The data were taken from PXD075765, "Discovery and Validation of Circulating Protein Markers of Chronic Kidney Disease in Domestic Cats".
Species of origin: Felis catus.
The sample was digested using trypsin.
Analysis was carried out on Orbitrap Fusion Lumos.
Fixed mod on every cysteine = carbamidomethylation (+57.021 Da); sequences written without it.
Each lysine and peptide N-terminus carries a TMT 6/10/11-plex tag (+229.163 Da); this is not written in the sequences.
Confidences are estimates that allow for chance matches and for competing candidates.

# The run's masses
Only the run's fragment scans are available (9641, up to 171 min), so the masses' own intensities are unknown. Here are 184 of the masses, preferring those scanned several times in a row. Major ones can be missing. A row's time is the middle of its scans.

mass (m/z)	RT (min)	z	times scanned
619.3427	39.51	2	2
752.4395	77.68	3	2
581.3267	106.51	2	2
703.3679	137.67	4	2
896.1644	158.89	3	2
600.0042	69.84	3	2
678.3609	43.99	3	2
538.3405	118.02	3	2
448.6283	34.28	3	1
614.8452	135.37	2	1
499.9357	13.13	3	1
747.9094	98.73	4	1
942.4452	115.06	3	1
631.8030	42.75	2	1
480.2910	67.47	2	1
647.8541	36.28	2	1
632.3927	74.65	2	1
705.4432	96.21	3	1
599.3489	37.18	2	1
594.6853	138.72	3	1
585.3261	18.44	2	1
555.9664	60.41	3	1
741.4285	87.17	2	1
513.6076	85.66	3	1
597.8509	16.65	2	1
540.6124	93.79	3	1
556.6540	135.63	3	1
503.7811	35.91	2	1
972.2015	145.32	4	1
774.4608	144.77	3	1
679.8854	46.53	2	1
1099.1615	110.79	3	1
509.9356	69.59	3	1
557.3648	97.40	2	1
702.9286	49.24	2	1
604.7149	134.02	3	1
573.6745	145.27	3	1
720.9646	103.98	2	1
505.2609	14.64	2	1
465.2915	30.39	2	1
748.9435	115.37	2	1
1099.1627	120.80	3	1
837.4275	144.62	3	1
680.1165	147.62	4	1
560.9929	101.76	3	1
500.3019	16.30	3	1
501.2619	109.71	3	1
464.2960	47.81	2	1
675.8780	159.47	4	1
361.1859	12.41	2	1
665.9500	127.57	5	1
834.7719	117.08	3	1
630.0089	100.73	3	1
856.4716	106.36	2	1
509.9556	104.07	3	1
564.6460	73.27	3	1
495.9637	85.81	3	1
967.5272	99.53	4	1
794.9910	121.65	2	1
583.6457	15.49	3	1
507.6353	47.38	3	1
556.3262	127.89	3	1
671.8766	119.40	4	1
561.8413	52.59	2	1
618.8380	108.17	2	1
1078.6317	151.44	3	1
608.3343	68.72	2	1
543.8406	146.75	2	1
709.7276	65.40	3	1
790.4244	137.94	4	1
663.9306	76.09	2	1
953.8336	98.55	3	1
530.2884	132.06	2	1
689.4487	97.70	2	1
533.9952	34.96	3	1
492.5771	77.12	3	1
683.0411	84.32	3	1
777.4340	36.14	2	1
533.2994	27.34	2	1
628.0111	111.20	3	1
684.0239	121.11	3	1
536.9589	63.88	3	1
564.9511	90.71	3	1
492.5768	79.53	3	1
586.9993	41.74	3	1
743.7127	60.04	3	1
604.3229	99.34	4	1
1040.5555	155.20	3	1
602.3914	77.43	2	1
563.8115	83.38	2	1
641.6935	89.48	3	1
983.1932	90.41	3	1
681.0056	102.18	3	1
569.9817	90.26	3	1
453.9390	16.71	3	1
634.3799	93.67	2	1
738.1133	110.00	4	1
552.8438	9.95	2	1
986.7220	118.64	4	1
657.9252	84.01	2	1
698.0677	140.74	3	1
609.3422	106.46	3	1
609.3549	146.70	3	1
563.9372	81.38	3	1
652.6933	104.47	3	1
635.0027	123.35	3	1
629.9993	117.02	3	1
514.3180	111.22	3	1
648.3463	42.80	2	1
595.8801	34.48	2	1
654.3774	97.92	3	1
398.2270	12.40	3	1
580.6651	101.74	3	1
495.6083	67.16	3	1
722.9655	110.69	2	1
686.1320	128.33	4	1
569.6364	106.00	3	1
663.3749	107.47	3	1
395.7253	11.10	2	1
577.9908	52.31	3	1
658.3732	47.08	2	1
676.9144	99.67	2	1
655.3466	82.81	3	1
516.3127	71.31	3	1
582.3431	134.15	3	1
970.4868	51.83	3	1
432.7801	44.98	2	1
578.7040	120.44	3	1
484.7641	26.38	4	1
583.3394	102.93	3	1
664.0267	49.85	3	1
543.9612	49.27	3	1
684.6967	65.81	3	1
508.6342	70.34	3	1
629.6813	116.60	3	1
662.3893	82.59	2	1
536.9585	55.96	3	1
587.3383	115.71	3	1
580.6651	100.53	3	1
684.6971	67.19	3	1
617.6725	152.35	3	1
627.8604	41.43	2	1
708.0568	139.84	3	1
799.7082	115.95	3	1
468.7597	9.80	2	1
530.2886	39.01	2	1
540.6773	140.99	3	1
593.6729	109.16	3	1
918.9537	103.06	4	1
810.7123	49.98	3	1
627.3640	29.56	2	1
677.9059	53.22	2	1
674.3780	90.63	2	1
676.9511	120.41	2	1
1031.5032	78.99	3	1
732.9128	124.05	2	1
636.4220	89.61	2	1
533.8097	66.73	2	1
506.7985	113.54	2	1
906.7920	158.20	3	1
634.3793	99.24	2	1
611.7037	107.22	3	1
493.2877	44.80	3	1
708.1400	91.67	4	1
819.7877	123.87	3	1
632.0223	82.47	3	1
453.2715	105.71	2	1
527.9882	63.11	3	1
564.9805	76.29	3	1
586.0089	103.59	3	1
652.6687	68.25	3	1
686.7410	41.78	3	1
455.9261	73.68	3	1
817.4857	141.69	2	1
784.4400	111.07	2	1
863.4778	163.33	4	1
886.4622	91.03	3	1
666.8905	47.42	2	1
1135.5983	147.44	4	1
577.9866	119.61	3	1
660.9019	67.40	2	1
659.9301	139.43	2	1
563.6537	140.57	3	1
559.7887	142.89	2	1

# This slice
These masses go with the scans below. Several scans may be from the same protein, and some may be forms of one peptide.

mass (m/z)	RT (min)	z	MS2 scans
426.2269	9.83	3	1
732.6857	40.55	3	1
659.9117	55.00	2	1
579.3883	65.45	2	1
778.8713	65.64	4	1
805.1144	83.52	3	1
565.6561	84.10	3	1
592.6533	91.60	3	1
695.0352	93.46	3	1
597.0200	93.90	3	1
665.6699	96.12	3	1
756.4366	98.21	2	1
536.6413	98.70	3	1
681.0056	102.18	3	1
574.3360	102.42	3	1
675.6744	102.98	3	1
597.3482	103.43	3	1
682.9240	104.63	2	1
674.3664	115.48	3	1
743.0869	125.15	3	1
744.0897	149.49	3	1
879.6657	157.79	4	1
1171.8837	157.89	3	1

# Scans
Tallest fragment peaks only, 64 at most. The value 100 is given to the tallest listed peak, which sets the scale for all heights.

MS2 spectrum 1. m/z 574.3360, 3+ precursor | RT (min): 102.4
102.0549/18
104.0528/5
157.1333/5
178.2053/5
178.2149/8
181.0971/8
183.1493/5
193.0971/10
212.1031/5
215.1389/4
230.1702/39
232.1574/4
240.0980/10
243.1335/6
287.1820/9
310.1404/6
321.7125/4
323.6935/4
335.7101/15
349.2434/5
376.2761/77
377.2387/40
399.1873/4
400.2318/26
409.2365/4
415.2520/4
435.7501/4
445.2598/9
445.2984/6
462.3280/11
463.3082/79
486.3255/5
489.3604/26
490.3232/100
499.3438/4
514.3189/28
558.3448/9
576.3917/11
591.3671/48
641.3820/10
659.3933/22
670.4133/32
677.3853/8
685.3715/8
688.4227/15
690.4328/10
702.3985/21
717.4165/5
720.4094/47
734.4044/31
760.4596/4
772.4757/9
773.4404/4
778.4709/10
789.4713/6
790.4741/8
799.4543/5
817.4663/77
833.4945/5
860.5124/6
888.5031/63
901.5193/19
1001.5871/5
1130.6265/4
Call: FIPTEAIEQSK - 99%
Fragment annotation: 376.2761 (y1) | 463.3082 (y2) | 232.1574 (y2^2+) | 591.3671 (y3) | 720.4094 (y4) | 833.4945 (y5) | 377.2387 (b1) | 490.3232 (b2) | 688.4227 (b4) | 817.4663 (b5) | 888.5031 (b6) | 1001.5871 (b7) | 1130.6265 (b8) | 445.2984 (y2-H2O) | 287.1820 (y3-H2O^2+) | 702.3985 (y4-H2O) | 670.4133 (b4-H2O) | 799.4543 (b5-H2O) | 349.2434 (a1) | 462.3280 (a2) | 789.4713 (a5) | 860.5124 (a6) | 215.1389 (int. IE-CO) | 243.1335 (int. IE) | 399.1873 (int. PTEA) | 102.0549 (Imm-E) | 230.1702 (cleaved tag)

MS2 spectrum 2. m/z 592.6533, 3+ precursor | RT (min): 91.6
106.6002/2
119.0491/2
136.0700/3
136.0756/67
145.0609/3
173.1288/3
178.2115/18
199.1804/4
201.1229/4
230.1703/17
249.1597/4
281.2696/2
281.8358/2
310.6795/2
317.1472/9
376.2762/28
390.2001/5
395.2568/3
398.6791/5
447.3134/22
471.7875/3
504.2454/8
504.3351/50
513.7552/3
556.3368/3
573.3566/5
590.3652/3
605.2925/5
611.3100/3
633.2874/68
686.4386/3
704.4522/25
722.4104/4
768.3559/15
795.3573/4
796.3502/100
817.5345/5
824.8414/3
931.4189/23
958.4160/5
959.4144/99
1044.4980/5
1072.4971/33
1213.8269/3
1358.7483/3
Call: CNEYYLLSGAK - 99%
Fragment annotation: 376.2762 (y1) | 447.3134 (y2) | 504.3351 (y3) | 704.4522 (y5) | 817.5345 (y6) | 390.2001 (b1) | 504.2454 (b2) | 633.2874 (b3) | 796.3502 (b4) | 959.4144 (b5) | 1072.4971 (b6) | 573.3566 (y4-H2O) | 686.4386 (y5-H2O) | 605.2925 (a3) | 768.3559 (a4) | 931.4189 (a5) | 1044.4980 (a6) | 145.0609 (int. SG) | 173.1288 (int. LS-CO) | 201.1229 (int. LS) | 136.0756 (Imm-Y) | 230.1703 (cleaved tag)

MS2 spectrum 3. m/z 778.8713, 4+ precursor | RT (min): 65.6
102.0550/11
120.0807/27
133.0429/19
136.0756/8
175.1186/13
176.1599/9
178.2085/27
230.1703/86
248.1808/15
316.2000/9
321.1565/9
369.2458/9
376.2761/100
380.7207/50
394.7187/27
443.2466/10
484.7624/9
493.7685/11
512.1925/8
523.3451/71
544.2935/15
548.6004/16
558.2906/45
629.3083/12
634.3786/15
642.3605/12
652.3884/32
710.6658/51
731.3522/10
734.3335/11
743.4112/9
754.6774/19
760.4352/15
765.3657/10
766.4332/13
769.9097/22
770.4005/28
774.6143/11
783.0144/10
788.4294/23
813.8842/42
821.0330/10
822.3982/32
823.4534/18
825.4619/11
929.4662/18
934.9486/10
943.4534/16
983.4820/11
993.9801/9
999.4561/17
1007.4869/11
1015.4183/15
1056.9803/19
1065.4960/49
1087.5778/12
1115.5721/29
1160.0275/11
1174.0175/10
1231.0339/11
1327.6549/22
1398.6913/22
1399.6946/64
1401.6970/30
Call: RLCEPTEPCRDLEEDCGNEFK - 99%
Fragment annotation: 376.2761 (y1) | 523.3451 (y2) | 652.3884 (y3) | 766.4332 (y4) | 823.4534 (y5) | 983.4820 (y6) | 999.4561 (y14^2+) | 788.4294 (b4) | 394.7187 (b4^2+) | 443.2466 (b5^2+) | 493.7685 (b6^2+) | 1115.5721 (b7) | 558.2906 (b7^2+) | 822.3982 (b11^2+) | 548.6004 (b11^3+) | 943.4534 (b13^2+) | 629.3083 (b13^3+) | 1065.4960 (b15^2+) | 710.6658 (b15^3+) | 1174.0175 (b17^2+) | 783.0144 (b17^3+) | 1231.0339 (b18^2+) | 821.0330 (b18^3+) | 634.3786 (y3-H2O) | 642.3605 (b3-NH3) | 484.7624 (b6-H2O^2+) | 813.8842 (b11-NH3^2+) | 934.9486 (b13-NH3^2+) | 1056.9803 (b15-NH3^2+) | 760.4352 (a4) | 1087.5778 (a7) | 774.6143 (precursor-NH3^4+) | 102.0550 (Imm-E) | 120.0807 (Imm-F) | 133.0429 (Imm-C(cam)) | 230.1703 (cleaved tag)

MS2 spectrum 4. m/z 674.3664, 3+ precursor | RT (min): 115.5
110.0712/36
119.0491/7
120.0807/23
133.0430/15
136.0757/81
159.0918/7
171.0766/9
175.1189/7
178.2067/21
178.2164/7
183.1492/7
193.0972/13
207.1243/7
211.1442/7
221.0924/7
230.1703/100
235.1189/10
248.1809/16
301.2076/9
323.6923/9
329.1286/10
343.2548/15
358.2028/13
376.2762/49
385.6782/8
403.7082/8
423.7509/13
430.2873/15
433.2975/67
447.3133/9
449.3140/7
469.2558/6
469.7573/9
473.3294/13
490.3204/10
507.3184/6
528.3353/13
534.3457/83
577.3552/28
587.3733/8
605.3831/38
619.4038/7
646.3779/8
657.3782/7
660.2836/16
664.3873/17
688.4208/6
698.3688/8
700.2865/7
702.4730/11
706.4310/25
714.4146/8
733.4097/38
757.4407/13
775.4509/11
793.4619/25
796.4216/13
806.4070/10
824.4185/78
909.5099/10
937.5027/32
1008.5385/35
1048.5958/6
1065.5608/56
Call: LSFSCLAGYSTATGK - 99%
Fragment annotation: 376.2762 (y1) | 433.2975 (y2) | 534.3457 (y3) | 605.3831 (y4) | 706.4310 (y5) | 793.4619 (y6) | 343.2548 (b1) | 430.2873 (b2) | 577.3552 (b3) | 664.3873 (b4) | 824.4185 (b5) | 937.5027 (b6) | 1008.5385 (b7) | 1065.5608 (b8) | 587.3733 (y4-H2O) | 688.4208 (y5-H2O) | 775.4509 (y6-H2O) | 469.7573 (y7-H2O^2+) | 646.3779 (b4-H2O) | 806.4070 (b5-H2O) | 796.4216 (a5) | 909.5099 (a6) | 193.0972 (int. GY-CO) | 221.0924 (int. GY) | 120.0807 (Imm-F) | 133.0430 (Imm-C(cam)) | 136.0757 (Imm-Y) | 230.1703 (cleaved tag)

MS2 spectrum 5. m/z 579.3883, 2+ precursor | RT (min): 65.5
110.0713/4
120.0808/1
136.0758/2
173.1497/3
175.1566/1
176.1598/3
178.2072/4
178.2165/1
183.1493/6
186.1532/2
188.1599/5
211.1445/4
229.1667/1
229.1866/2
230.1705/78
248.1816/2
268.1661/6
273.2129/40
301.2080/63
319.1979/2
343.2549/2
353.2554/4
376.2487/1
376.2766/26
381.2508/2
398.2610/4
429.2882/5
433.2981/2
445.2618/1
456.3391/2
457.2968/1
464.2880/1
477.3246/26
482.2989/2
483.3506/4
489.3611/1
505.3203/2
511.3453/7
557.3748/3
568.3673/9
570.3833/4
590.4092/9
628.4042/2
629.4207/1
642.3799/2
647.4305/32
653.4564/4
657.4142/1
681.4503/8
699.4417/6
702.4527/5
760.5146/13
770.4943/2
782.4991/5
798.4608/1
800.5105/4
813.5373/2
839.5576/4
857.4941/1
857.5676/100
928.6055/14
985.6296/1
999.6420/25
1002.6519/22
Call: APLGLTK - 99%
Fragment annotation: 376.2766 (y1) | 477.3246 (y2) | 590.4092 (y3) | 647.4305 (y4) | 760.5146 (y5) | 857.5676 (y6) | 429.2882 (y6^2+) | 301.2080 (b1) | 398.2610 (b2) | 511.3453 (b3) | 568.3673 (b4) | 681.4503 (b5) | 782.4991 (b6) | 629.4207 (y4-H2O) | 839.5576 (y6-H2O) | 273.2129 (a1) | 483.3506 (a3) | 653.4564 (a5) | 570.3833 (precursor-H2O^2+) | 183.1493 (int. PL-CO) | 211.1445 (int. PL) | 268.1661 (int. PLG) | 381.2508 (int. PLGL) | 482.2989 (int. PLGLT) | 230.1705 (cleaved tag)

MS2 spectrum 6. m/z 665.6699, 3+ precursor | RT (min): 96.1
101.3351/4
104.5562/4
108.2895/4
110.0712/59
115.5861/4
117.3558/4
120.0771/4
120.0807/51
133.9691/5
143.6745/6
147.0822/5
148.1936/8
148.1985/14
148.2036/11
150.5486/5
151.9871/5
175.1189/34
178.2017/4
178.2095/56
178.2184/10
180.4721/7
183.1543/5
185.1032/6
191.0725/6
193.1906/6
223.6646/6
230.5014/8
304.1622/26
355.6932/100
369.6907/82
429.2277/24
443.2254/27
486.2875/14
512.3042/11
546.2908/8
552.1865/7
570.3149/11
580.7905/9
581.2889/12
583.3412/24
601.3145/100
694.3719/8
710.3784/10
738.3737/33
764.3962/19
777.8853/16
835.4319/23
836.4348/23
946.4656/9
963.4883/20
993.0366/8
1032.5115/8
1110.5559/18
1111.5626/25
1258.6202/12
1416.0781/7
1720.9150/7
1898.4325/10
Call: QQDHFFQAAFLEER - 99%
Fragment annotation: 175.1189 (y1) | 304.1622 (y2) | 546.2908 (y4) | 764.3962 (y6) | 835.4319 (y7) | 963.4883 (y8) | 1110.5559 (y9) | 486.2875 (b2) | 601.3145 (b3) | 738.3737 (b4) | 369.6907 (b4^2+) | 443.2254 (b5^2+) | 1032.5115 (b6) | 580.7905 (b7^2+) | 946.4656 (y8-NH3) | 710.3784 (a4) | 110.0712 (Imm-H) | 120.0807 (Imm-F) | 581.2889 (b7^2+ iso1) | 836.4348 (y7 iso1) | 1111.5626 (y9 iso1)

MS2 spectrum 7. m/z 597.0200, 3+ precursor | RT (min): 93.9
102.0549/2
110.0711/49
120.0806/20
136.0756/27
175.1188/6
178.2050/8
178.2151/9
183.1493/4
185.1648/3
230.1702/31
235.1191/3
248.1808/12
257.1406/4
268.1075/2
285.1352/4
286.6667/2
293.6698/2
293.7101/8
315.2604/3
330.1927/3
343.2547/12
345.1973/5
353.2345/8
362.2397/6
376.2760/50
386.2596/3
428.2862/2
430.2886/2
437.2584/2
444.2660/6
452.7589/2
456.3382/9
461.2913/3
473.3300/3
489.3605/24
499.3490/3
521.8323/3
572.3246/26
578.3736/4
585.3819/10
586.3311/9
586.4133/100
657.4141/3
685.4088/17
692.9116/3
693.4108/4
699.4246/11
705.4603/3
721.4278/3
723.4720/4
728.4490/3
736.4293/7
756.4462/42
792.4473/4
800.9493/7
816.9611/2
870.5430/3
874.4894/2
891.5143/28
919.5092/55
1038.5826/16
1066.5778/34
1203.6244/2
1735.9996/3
Call: LIENGYFHPIK - 99%
Fragment annotation: 376.2760 (y1) | 489.3605 (y2) | 586.4133 (y3) | 293.7101 (y3^2+) | 723.4720 (y4) | 362.2397 (y4^2+) | 870.5430 (y5) | 343.2547 (b1) | 456.3382 (b2) | 585.3819 (b3) | 699.4246 (b4) | 756.4462 (b5) | 919.5092 (b6) | 1066.5778 (b7) | 705.4603 (y4-H2O) | 315.2604 (a1) | 728.4490 (a5) | 891.5143 (a6) | 1038.5826 (a7) | 235.1191 (int. HP) | 257.1406 (int. FH-CO) | 285.1352 (int. FH) | 102.0549 (Imm-E) | 110.0711 (Imm-H) | 120.0806 (Imm-F) | 136.0756 (Imm-Y) | 230.1702 (cleaved tag)

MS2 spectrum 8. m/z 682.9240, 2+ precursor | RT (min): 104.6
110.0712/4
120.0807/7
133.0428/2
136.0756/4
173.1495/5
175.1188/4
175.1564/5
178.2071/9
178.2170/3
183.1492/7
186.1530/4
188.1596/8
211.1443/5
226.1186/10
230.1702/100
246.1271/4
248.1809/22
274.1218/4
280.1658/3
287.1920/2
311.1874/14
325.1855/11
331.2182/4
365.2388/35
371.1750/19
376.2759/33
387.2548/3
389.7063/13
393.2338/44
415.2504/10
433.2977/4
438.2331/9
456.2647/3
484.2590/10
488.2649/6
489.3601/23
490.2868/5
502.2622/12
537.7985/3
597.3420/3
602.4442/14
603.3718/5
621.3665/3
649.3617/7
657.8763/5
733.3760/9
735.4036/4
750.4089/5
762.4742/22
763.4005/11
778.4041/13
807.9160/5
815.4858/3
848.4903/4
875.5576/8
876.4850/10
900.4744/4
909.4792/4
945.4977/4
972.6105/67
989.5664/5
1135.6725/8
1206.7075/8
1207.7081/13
Call: YPLCIIK - 85% or anything else - 15%
Fragment annotation: 376.2759 (y1) | 489.3601 (y2) | 602.4442 (y3) | 762.4742 (y4) | 875.5576 (y5) | 972.6105 (y6) | 393.2338 (b1) | 490.2868 (b2) | 603.3718 (b3) | 763.4005 (b4) | 876.4850 (b5) | 989.5664 (b6) | 365.2388 (a1) | 735.4036 (a4) | 848.4903 (a5) | 371.1750 (int. PLC) | 484.2590 (int. PLCI) | 597.3420 (int. PLCII) | 133.0428 (Imm-C(cam)) | 136.0756 (Imm-Y) | 230.1702 (cleaved tag)

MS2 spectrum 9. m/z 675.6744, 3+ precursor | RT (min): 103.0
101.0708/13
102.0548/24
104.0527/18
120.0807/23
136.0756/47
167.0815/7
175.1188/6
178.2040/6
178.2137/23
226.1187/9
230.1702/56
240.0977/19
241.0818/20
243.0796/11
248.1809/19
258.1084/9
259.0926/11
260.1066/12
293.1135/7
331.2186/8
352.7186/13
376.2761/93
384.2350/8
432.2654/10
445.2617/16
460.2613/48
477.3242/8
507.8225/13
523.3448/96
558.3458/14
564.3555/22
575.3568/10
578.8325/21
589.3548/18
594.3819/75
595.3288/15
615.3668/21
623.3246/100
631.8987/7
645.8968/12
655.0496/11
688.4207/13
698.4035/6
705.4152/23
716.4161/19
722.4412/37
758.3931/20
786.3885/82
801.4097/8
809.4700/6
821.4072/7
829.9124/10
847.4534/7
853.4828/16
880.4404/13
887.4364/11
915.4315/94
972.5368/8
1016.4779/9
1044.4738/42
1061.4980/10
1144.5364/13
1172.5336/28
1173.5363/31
Call: TEYYEEQMQAFK - 99%
Fragment annotation: 376.2761 (y1) | 523.3448 (y2) | 594.3819 (y3) | 722.4412 (y4) | 853.4828 (y5) | 331.2186 (b1) | 460.2613 (b2) | 623.3246 (b3) | 786.3885 (b4) | 915.4315 (b5) | 1044.4738 (b6) | 1172.5336 (b7) | 705.4152 (y4-NH3) | 432.2654 (a2) | 595.3288 (a3) | 758.3931 (a4) | 887.4364 (a5) | 1016.4779 (a6) | 1144.5364 (a7) | 240.0977 (int. EQ-H2O) | 241.0818 (int. EE-H2O) | 258.1084 (int. EQ) | 259.0926 (int. EE) | 260.1066 (int. QM) | 293.1135 (int. EY) | 101.0708 (Imm-Q) | 102.0548 (Imm-E) | 104.0527 (Imm-M) | 120.0807 (Imm-F) | 136.0756 (Imm-Y) | 230.1702 (cleaved tag) | 1173.5363 (b7 iso1)

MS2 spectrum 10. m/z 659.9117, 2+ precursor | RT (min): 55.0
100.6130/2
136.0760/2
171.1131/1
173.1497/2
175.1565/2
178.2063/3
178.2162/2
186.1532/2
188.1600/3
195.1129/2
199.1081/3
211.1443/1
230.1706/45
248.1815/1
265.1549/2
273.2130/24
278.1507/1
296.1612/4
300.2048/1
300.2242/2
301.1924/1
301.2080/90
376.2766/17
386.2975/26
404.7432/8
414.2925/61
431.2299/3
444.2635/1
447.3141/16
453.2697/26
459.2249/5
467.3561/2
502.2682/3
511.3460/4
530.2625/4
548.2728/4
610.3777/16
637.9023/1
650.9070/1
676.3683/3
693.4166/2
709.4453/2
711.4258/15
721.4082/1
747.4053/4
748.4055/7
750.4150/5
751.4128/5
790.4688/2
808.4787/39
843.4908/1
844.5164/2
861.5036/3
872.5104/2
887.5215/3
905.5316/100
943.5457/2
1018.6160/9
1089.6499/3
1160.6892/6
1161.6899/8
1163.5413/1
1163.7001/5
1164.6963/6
Call: ALPPTYAK - 99%
Fragment annotation: 376.2766 (y1) | 447.3141 (y2) | 610.3777 (y3) | 711.4258 (y4) | 808.4787 (y5) | 404.7432 (y5^2+) | 905.5316 (y6) | 453.2697 (y6^2+) | 1018.6160 (y7) | 301.2080 (b1) | 414.2925 (b2) | 511.3460 (b3) | 709.4453 (b5) | 872.5104 (b6) | 943.5457 (b7) | 693.4166 (y4-H2O) | 790.4688 (y5-H2O) | 887.5215 (y6-H2O) | 444.2635 (y6-H2O^2+) | 273.2130 (a1) | 386.2975 (a2) | 844.5164 (a6) | 650.9070 (precursor-H2O^2+) | 171.1131 (int. PT-CO) | 195.1129 (int. PP) | 199.1081 (int. PT) | 211.1443 (int. LP) | 278.1507 (int. PPT-H2O) | 296.1612 (int. PPT) | 459.2249 (int. PPTY) | 530.2625 (int. PPTYA) | 136.0760 (Imm-Y) | 230.1706 (cleaved tag)

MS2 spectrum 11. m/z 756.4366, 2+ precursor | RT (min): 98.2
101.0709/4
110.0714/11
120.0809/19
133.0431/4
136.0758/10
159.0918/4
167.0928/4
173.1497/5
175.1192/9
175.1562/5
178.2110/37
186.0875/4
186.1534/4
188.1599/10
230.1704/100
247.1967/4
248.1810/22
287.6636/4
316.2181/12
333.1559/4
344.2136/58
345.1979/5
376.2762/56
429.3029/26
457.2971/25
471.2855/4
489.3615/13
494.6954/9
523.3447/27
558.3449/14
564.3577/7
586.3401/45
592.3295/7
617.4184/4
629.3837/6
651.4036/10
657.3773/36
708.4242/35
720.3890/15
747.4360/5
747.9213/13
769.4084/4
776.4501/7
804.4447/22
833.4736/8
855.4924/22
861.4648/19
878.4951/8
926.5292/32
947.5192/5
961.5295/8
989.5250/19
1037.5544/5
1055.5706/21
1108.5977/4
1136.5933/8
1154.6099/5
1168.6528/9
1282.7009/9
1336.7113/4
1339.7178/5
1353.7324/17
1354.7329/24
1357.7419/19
Call: NIEAFGQFK - 99%
Fragment annotation: 376.2762 (y1) | 523.3447 (y2) | 651.4036 (y3) | 708.4242 (y4) | 855.4924 (y5) | 926.5292 (y6) | 1055.5706 (y7) | 1168.6528 (y8) | 344.2136 (b1) | 457.2971 (b2) | 586.3401 (b3) | 657.3773 (b4) | 804.4447 (b5) | 861.4648 (b6) | 989.5250 (b7) | 1136.5933 (b8) | 1037.5544 (y7-H2O) | 316.2181 (a1) | 429.3029 (a2) | 558.3449 (a3) | 629.3837 (a4) | 776.4501 (a5) | 833.4736 (a6) | 961.5295 (a7) | 1108.5977 (a8) | 747.4360 (precursor-H2O^2+) | 747.9213 (precursor-NH3^2+) | 186.0875 (int. GQ) | 333.1559 (int. FGQ) | 101.0709 (Imm-Q) | 120.0809 (Imm-F) | 230.1704 (cleaved tag)

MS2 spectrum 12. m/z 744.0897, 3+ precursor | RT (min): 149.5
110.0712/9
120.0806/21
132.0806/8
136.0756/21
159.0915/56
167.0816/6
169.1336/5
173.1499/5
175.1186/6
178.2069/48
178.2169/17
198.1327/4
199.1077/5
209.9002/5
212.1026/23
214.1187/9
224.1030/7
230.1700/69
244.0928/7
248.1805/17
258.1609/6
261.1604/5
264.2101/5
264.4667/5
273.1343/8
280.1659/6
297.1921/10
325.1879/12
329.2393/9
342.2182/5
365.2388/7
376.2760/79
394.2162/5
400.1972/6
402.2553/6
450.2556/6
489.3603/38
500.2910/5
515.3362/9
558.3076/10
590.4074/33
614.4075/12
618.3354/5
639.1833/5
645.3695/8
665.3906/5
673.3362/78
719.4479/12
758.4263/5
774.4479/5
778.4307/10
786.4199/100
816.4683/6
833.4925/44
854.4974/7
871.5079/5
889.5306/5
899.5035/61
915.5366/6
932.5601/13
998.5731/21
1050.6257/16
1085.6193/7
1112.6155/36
Call: VNDDIIVNWVNETLK - 99%
Fragment annotation: 376.2760 (y1) | 489.3603 (y2) | 590.4074 (y3) | 719.4479 (y4) | 833.4925 (y5) | 932.5601 (y6) | 329.2393 (b1) | 558.3076 (b3) | 673.3362 (b4) | 786.4199 (b5) | 899.5035 (b6) | 998.5731 (b7) | 1112.6155 (b8) | 816.4683 (y5-NH3) | 915.5366 (y6-NH3) | 758.4263 (a5) | 871.5079 (a6) | 214.1187 (int. VN) | 244.0928 (int. NE) | 400.1972 (int. VNW) | 159.0915 (Imm-W) | 230.1700 (cleaved tag)

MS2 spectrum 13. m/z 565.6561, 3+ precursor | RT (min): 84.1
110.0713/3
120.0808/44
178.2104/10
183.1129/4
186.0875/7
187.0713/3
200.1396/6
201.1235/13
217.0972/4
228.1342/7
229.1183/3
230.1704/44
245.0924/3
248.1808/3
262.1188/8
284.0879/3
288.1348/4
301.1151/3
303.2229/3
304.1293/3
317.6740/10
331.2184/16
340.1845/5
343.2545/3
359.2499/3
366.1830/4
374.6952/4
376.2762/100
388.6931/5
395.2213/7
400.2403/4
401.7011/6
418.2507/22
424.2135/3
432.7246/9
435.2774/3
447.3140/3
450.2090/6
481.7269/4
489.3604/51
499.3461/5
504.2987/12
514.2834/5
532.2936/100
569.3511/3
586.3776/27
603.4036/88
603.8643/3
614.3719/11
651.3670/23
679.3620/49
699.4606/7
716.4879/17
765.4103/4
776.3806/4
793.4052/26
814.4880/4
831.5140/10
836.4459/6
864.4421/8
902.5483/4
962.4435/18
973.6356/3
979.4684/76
Call: TSNFNADINLK - 99%
Fragment annotation: 376.2762 (y1) | 489.3604 (y2) | 603.4036 (y3) | 716.4879 (y4) | 831.5140 (y5) | 902.5483 (y6) | 331.2184 (b1) | 418.2507 (b2) | 532.2936 (b3) | 679.3620 (b4) | 793.4052 (b5) | 864.4421 (b6) | 979.4684 (b7) | 359.2499 (y1-NH3) | 586.3776 (y3-NH3) | 699.4606 (y4-NH3) | 814.4880 (y5-NH3) | 400.2403 (b2-H2O) | 514.2834 (b3-H2O) | 776.3806 (b5-NH3) | 962.4435 (b7-NH3) | 303.2229 (a1) | 504.2987 (a3) | 651.3670 (a4) | 765.4103 (a5) | 836.4459 (a6) | 186.0875 (int. NA) | 187.0713 (int. AD) | 200.1396 (int. IN-CO) | 201.1235 (int. DI-CO) | 228.1342 (int. IN) | 229.1183 (int. DI) | 262.1188 (int. NF) | 301.1151 (int. NAD) | 120.0808 (Imm-F) | 230.1704 (cleaved tag)

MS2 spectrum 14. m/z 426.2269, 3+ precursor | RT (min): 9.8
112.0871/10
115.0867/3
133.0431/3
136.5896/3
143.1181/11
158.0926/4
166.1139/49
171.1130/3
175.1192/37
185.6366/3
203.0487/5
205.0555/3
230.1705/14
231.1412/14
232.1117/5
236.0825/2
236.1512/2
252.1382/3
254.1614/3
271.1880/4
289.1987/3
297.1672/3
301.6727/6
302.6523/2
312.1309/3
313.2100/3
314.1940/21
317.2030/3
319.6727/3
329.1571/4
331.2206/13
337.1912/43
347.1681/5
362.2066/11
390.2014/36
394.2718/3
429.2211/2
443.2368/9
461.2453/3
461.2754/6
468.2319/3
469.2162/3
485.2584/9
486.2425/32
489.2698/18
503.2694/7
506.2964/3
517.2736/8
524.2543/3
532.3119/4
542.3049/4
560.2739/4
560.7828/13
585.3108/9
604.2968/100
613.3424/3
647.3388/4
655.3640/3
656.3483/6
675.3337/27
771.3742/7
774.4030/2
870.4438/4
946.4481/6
Call: CVDAVGDRR - 99%
Fragment annotation: 175.1192 (y1) | 331.2206 (y2) | 166.1139 (y2^2+) | 503.2694 (y4) | 252.1382 (y4^2+) | 301.6727 (y5^2+) | 337.1912 (y6^2+) | 390.2014 (b1) | 489.2698 (b2) | 604.2968 (b3) | 675.3337 (b4) | 774.4030 (b5) | 946.4481 (b7) | 158.0926 (y1-NH3) | 313.2100 (y2-H2O) | 314.1940 (y2-NH3) | 429.2211 (y3-NH3) | 485.2584 (y4-H2O) | 486.2425 (y4-NH3) | 585.3108 (y5-NH3) | 655.3640 (y6-H2O) | 656.3483 (y6-NH3) | 771.3742 (y7-NH3) | 870.4438 (y8-NH3) | 362.2066 (a1) | 461.2754 (a2) | 647.3388 (a4) | 143.1181 (int. AV-CO) | 171.1130 (int. AV) | 329.1571 (int. GDR) | 112.0871 (Imm-R-NH3) | 133.0431 (Imm-C(cam)) | 230.1705 (cleaved tag)

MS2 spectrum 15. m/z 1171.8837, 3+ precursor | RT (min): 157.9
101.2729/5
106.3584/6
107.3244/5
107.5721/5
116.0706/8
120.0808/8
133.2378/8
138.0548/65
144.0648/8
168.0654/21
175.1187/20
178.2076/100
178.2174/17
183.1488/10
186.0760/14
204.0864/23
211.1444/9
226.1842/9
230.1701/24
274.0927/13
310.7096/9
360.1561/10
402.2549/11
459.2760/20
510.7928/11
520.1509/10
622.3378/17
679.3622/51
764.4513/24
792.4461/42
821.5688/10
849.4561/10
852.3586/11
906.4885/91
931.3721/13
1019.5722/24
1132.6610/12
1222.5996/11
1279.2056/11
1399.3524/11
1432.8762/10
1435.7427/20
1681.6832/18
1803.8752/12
Call: TAGYGINILGMDPLSTPFDNEFYNGFCDR - 90%
Fragment annotation: 175.1187 (y1) | 931.3721 (y7) | 402.2549 (b2) | 459.2760 (b3) | 622.3378 (b4) | 679.3622 (b5) | 792.4461 (b6) | 906.4885 (b7) | 1019.5722 (b8) | 1132.6610 (b9) | 1435.7427 (b12) | 764.4513 (a6) | 360.1561 (int. PFD) | 120.0808 (Imm-F) | 230.1701 (cleaved tag)

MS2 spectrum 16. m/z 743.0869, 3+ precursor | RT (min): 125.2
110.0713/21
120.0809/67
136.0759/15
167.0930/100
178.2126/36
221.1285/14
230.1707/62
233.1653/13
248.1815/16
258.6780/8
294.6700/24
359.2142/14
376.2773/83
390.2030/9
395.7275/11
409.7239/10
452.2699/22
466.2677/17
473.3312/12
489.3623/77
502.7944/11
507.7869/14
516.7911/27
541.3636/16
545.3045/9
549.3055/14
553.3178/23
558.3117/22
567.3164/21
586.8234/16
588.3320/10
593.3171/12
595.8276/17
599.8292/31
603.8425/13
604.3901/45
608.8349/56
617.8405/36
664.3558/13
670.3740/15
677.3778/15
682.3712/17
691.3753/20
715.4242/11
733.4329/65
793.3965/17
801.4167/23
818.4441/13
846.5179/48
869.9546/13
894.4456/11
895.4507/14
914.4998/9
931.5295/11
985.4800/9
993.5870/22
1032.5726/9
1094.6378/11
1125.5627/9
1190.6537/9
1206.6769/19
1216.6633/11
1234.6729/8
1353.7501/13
Call: SRDVMLTTTFLEDIK - 99%
Fragment annotation: 376.2773 (y1) | 489.3623 (y2) | 604.3901 (y3) | 733.4329 (y4) | 846.5179 (y5) | 993.5870 (y6) | 1094.6378 (y7) | 588.3320 (b3) | 294.6700 (b3^2+) | 818.4441 (b5) | 409.7239 (b5^2+) | 931.5295 (b6) | 466.2677 (b6^2+) | 1032.5726 (b7) | 516.7911 (b7^2+) | 567.3164 (b8^2+) | 1234.6729 (b9) | 617.8405 (b9^2+) | 691.3753 (b10^2+) | 869.9546 (b13^2+) | 715.4242 (y4-H2O) | 670.3740 (b4-NH3) | 801.4167 (b5-NH3) | 914.4998 (b6-NH3) | 507.7869 (b7-H2O^2+) | 558.3117 (b8-H2O^2+) | 1216.6633 (b9-H2O) | 608.8349 (b9-H2O^2+) | 682.3712 (b10-H2O^2+) | 1206.6769 (a9) | 390.2030 (int. FLE) | 120.0809 (Imm-F) | 230.1707 (cleaved tag)

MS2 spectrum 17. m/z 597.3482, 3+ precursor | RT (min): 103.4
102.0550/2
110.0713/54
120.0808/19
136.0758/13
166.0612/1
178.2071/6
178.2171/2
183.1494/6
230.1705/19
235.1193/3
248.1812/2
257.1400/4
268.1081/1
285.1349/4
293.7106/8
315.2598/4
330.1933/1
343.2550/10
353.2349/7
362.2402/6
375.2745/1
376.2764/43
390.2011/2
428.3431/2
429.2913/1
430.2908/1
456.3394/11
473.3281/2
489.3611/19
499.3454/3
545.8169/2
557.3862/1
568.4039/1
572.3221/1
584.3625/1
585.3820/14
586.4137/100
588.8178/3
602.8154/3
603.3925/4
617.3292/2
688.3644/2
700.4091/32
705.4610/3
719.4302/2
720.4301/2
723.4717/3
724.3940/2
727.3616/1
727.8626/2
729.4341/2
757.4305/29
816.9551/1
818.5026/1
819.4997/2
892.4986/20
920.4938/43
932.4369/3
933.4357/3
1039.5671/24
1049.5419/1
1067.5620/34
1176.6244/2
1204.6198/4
Relative to scan 7, the neutral mass is about 0.98 Da heavier. The peaks in common include scan 7's b2, b3, y1, y2, y3, y3^2+, y4 and y4^2+. Moved by the same mass: that scan's b4 to 700.4091, b5 to 757.4305, b6 to 920.4938, b7 to 1067.5620.
Call: LIEN(deam)GYFHPIK - 99%
Fragment annotation: 376.2764 (y1) | 489.3611 (y2) | 586.4137 (y3) | 293.7106 (y3^2+) | 723.4717 (y4) | 362.2402 (y4^2+) | 545.8169 (y7^2+) | 724.3940 (y10^2+) | 343.2550 (b1) | 456.3394 (b2) | 585.3820 (b3) | 700.4091 (b4) | 757.4305 (b5) | 920.4938 (b6) | 1067.5620 (b7) | 1204.6198 (b8) | 602.8154 (b8^2+) | 568.4039 (y3-H2O) | 705.4610 (y4-H2O) | 315.2598 (a1) | 428.3431 (a2) | 557.3862 (a3) | 729.4341 (a5) | 892.4986 (a6) | 1039.5671 (a7) | 1176.6244 (a8) | 235.1193 (int. HP) | 257.1400 (int. FH-CO) | 285.1349 (int. FH) | 102.0550 (Imm-E) | 110.0713 (Imm-H) | 120.0808 (Imm-F) | 136.0758 (Imm-Y) | 230.1705 (cleaved tag)

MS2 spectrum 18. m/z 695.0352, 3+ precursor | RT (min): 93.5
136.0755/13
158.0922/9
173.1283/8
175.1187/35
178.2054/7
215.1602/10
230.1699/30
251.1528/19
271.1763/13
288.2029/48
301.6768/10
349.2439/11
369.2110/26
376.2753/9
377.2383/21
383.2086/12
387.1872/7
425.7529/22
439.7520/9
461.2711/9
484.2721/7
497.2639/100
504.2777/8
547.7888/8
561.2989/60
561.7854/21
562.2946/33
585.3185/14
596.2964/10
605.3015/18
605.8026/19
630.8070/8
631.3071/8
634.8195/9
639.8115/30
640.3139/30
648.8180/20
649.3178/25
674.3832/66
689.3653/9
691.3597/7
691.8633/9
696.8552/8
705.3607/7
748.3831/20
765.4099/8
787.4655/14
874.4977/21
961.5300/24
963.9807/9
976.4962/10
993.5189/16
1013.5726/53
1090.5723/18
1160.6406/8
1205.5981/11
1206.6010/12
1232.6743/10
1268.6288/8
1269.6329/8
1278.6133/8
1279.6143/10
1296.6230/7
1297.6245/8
Call: RDTYIDESSIIGSELR - 99%
Fragment annotation: 175.1187 (y1) | 288.2029 (y2) | 504.2777 (y4) | 561.2989 (y5) | 674.3832 (y6) | 787.4655 (y7) | 874.4977 (y8) | 961.5300 (y9) | 1090.5723 (y10) | 1205.5981 (y11) | 251.1528 (b2^2+) | 301.6768 (b3^2+) | 765.4099 (b4) | 383.2086 (b4^2+) | 439.7520 (b5^2+) | 993.5189 (b6) | 497.2639 (b6^2+) | 561.7854 (b7^2+) | 605.3015 (b8^2+) | 1296.6230 (b9) | 648.8180 (b9^2+) | 705.3607 (b10^2+) | 158.0922 (y1-NH3) | 271.1763 (y2-NH3) | 484.2721 (b2-NH3) | 585.3185 (b3-NH3) | 748.3831 (b4-NH3) | 976.4962 (b6-NH3) | 596.2964 (b8-H2O^2+) | 1278.6133 (b9-H2O) | 639.8115 (b9-H2O^2+) | 1268.6288 (a9) | 689.3653 (precursor-NH3^3+) | 387.1872 (int. IGSE) | 136.0755 (Imm-Y) | 230.1699 (cleaved tag) | 605.8026 (b8^2+ iso1) | 640.3139 (b9-H2O^2+ iso1) | 649.3178 (b9^2+ iso1) | 1206.6010 (y11 iso1) | 1269.6329 (a9 iso1) | 1279.6143 (b9-H2O iso1) | 1297.6245 (b9 iso1)

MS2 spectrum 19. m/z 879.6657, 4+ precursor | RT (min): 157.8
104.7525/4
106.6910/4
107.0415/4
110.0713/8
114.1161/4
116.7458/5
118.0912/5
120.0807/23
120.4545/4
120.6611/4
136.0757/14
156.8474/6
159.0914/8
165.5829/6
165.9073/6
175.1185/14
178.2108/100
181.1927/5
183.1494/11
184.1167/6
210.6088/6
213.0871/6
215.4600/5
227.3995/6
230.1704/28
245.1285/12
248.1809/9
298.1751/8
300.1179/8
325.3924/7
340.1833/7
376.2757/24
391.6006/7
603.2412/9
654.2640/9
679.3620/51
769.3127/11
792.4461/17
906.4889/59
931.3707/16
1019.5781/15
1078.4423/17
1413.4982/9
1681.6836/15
Call: TAGYGINILGMDPLSTPFDNEFYNGFCDR as its M+2 isotope - 90%
Fragment annotation: 175.1185 (y1) | 654.2640 (y5) | 931.3707 (y7) | 1078.4423 (y8) | 679.3620 (b5) | 792.4461 (b6) | 906.4889 (b7) | 1019.5781 (b8) | 298.1751 (int. PLS) | 603.2412 (int. PFDNE) | 120.0807 (Imm-F) | 136.0757 (Imm-Y) | 230.1704 (cleaved tag)

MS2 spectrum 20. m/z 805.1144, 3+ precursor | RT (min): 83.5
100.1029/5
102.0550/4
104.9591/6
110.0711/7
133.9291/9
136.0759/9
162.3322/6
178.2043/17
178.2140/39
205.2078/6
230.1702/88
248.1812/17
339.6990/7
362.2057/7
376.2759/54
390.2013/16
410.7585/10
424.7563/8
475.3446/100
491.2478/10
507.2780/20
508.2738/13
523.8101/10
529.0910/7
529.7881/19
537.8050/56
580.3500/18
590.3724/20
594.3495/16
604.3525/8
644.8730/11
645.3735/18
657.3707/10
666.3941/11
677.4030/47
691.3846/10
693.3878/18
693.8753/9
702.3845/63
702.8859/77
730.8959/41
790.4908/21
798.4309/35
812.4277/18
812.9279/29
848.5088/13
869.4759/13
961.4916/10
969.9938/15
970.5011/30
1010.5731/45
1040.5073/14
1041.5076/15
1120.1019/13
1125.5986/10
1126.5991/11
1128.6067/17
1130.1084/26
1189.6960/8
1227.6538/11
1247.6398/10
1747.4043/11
Call: CTKPELTN(deam)GYISDVK - 99%
Fragment annotation: 376.2759 (y1) | 475.3446 (y2) | 590.3724 (y3) | 677.4030 (y4) | 790.4908 (y5) | 1010.5731 (y7) | 1125.5986 (y8) | 390.2013 (b1) | 491.2478 (b2) | 848.5088 (b3) | 424.7563 (b3^2+) | 537.8050 (b5^2+) | 594.3495 (b6^2+) | 644.8730 (b7^2+) | 702.3845 (b8^2+) | 730.8959 (b9^2+) | 812.4277 (b10^2+) | 969.9938 (b13^2+) | 693.8753 (b8-NH3^2+) | 961.4916 (b13-NH3^2+) | 362.2057 (a1) | 102.0550 (Imm-E) | 136.0759 (Imm-Y) | 230.1702 (cleaved tag) | 702.8859 (b8^2+ iso1) | 812.9279 (b10^2+ iso1) | 970.5011 (b13^2+ iso1) | 1126.5991 (y8 iso1)

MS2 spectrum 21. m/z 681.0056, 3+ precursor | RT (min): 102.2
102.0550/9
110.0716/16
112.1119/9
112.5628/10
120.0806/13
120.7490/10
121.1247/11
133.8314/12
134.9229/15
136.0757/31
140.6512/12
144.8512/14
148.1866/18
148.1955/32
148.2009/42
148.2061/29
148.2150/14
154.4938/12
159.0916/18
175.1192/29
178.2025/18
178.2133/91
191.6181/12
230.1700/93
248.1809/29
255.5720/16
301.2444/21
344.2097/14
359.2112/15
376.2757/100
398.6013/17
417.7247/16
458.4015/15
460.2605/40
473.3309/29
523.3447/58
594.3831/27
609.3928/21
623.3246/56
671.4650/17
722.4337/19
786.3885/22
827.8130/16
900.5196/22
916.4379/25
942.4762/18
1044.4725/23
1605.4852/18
Compared with scan 9, the neutral mass is about 15.99 Da heavier. Shared peaks include that scan's b2, b3, b4, b6, y1, y2, y3 and y4.
Call: TEYYEEQM(ox)QAFK - 99%
Fragment annotation: 376.2757 (y1) | 523.3447 (y2) | 594.3831 (y3) | 722.4337 (y4) | 460.2605 (b2) | 623.3246 (b3) | 786.3885 (b4) | 1044.4725 (b6) | 102.0550 (Imm-E) | 120.0806 (Imm-F) | 136.0757 (Imm-Y) | 230.1700 (cleaved tag)

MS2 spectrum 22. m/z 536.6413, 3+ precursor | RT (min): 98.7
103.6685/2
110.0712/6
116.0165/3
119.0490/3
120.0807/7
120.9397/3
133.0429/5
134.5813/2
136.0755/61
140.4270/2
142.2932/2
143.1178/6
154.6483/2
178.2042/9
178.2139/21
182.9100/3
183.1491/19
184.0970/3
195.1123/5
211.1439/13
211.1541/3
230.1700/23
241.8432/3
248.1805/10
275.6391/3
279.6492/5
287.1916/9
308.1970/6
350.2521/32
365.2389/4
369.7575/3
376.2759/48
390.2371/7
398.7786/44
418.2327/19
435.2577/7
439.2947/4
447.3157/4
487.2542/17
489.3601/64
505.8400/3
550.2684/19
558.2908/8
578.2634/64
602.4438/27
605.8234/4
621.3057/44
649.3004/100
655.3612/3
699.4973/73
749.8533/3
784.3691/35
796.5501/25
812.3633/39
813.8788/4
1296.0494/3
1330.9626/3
Call: GMCAYPPLIK - 99%
Fragment annotation: 376.2759 (y1) | 489.3601 (y2) | 602.4438 (y3) | 699.4973 (y4) | 350.2521 (y4^2+) | 796.5501 (y5) | 398.7786 (y5^2+) | 287.1916 (b1) | 418.2327 (b2) | 578.2634 (b3) | 649.3004 (b4) | 812.3633 (b5) | 390.2371 (a2) | 550.2684 (a3) | 621.3057 (a4) | 784.3691 (a5) | 183.1491 (int. PL-CO) | 195.1123 (int. PP) | 211.1439 (int. PL) | 308.1970 (int. PPL) | 133.0429 (Imm-C(cam)) | 136.0755 (Imm-Y) | 230.1700 (cleaved tag)

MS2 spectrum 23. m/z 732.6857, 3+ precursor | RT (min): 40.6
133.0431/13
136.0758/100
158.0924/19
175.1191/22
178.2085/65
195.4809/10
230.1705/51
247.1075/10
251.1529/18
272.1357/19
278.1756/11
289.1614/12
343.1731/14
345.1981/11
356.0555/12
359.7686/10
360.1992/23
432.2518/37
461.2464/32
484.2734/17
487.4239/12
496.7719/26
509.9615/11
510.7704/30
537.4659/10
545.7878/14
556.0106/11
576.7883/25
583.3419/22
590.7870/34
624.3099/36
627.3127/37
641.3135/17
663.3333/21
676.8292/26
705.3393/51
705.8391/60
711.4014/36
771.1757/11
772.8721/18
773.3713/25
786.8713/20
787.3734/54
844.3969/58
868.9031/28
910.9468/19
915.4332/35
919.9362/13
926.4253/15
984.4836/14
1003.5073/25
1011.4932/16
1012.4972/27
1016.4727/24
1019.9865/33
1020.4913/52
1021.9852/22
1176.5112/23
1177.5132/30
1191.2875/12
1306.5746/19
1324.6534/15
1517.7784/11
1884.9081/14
Call: DRVQYECTAGYYTAGGR - 99%
Fragment annotation: 175.1191 (y1) | 289.1614 (y3) | 360.1992 (y4) | 461.2464 (y5) | 624.3099 (y6) | 787.3734 (y7) | 844.3969 (y8) | 915.4332 (y9) | 1016.4727 (y10) | 1176.5112 (y11) | 926.4253 (y16^2+) | 345.1981 (b1) | 251.1529 (b2^2+) | 510.7704 (b6^2+) | 590.7870 (b7^2+) | 641.3135 (b8^2+) | 676.8292 (b9^2+) | 705.3393 (b10^2+) | 786.8713 (b11^2+) | 158.0924 (y1-NH3) | 272.1357 (y3-NH3) | 343.1731 (y4-NH3) | 484.2734 (b2-NH3) | 583.3419 (b3-NH3) | 711.4014 (b4-NH3) | 1003.5073 (b6-NH3) | 133.0431 (Imm-C(cam)) | 136.0758 (Imm-Y) | 230.1705 (cleaved tag) | 705.8391 (b10^2+ iso1) | 1177.5132 (y11 iso1)

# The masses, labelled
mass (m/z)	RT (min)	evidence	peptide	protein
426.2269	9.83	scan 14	CVDAVGDRR	Complement component C9 (A0ABI8A5A3)
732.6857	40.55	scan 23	DRVQYECTAGYYTAGGR	F13B
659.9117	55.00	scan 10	ALPPTYAK	Complement component C9 (A0ABI8A5A3)
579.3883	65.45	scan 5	APLGLTK	Complement component C9 (A0ABI8A5A3)
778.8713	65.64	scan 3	RLCEPTEPCRDLEEDCGNEFK	Complement component C9 (A0ABI8A5A3)
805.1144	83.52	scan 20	CTKPELTN(deam)GYISDVK	F13B
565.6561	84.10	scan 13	TSNFNADINLK	Complement component C9 (A0ABI8A5A3)
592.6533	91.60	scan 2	CNEYYLLSGAK	F13B
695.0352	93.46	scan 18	RDTYIDESSIIGSELR	F13B
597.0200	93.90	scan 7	LIENGYFHPIK	F13B
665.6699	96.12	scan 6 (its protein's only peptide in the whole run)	QQDHFFQAAFLEER	PLEK (rests on one peptide)
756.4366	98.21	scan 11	NIEAFGQFK	Complement component C9 (A0ABI8A5A3)
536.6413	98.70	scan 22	GMCAYPPLIK	F13B
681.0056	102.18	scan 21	TEYYEEQM(ox)QAFK	Complement component C9 (A0ABI8A5A3)
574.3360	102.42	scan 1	FIPTEAIEQSK	Complement component C9 (A0ABI8A5A3)
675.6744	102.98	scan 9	TEYYEEQMQAFK	Complement component C9 (A0ABI8A5A3)
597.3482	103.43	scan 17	LIEN(deam)GYFHPIK	F13B
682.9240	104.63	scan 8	YPLCIIK	F13B
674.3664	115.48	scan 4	LSFSCLAGYSTATGK	F13B
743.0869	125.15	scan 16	SRDVMLTTTFLEDIK	Complement component C9 (A0ABI8A5A3)
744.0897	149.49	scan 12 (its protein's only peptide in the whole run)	VNDDIIVNWVNETLK	LCP1 (rests on one peptide)
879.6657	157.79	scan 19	TAGYGINILGMDPLSTPFDNEFYNGFCDR as its M+2 isotope	Complement component C9 (A0ABI8A5A3)
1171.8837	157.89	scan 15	TAGYGINILGMDPLSTPFDNEFYNGFCDR	Complement component C9 (A0ABI8A5A3)

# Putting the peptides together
- Scans 1, 3, 5, 9, 10, 11, 13, 14, 15, 16, 19 and 21: 10 peptides of Complement component C9 (C9, A0ABI8A5A3). These scans cover residues 66-74, 78-106, 155-183, 214-225, 232-253, 264-270 and 315-337 of its 562 residues.
- Scans 2, 4, 7, 8, 17, 18, 20, 22 and 23: 8 peptides of Sushi domain-containing protein (F13B, A0ABI7W620). These scans cover residues 55-69, 91-105, 174-190, 218-228, 425-435, 512-518, 522-531 and 618-633 of its 661 residues.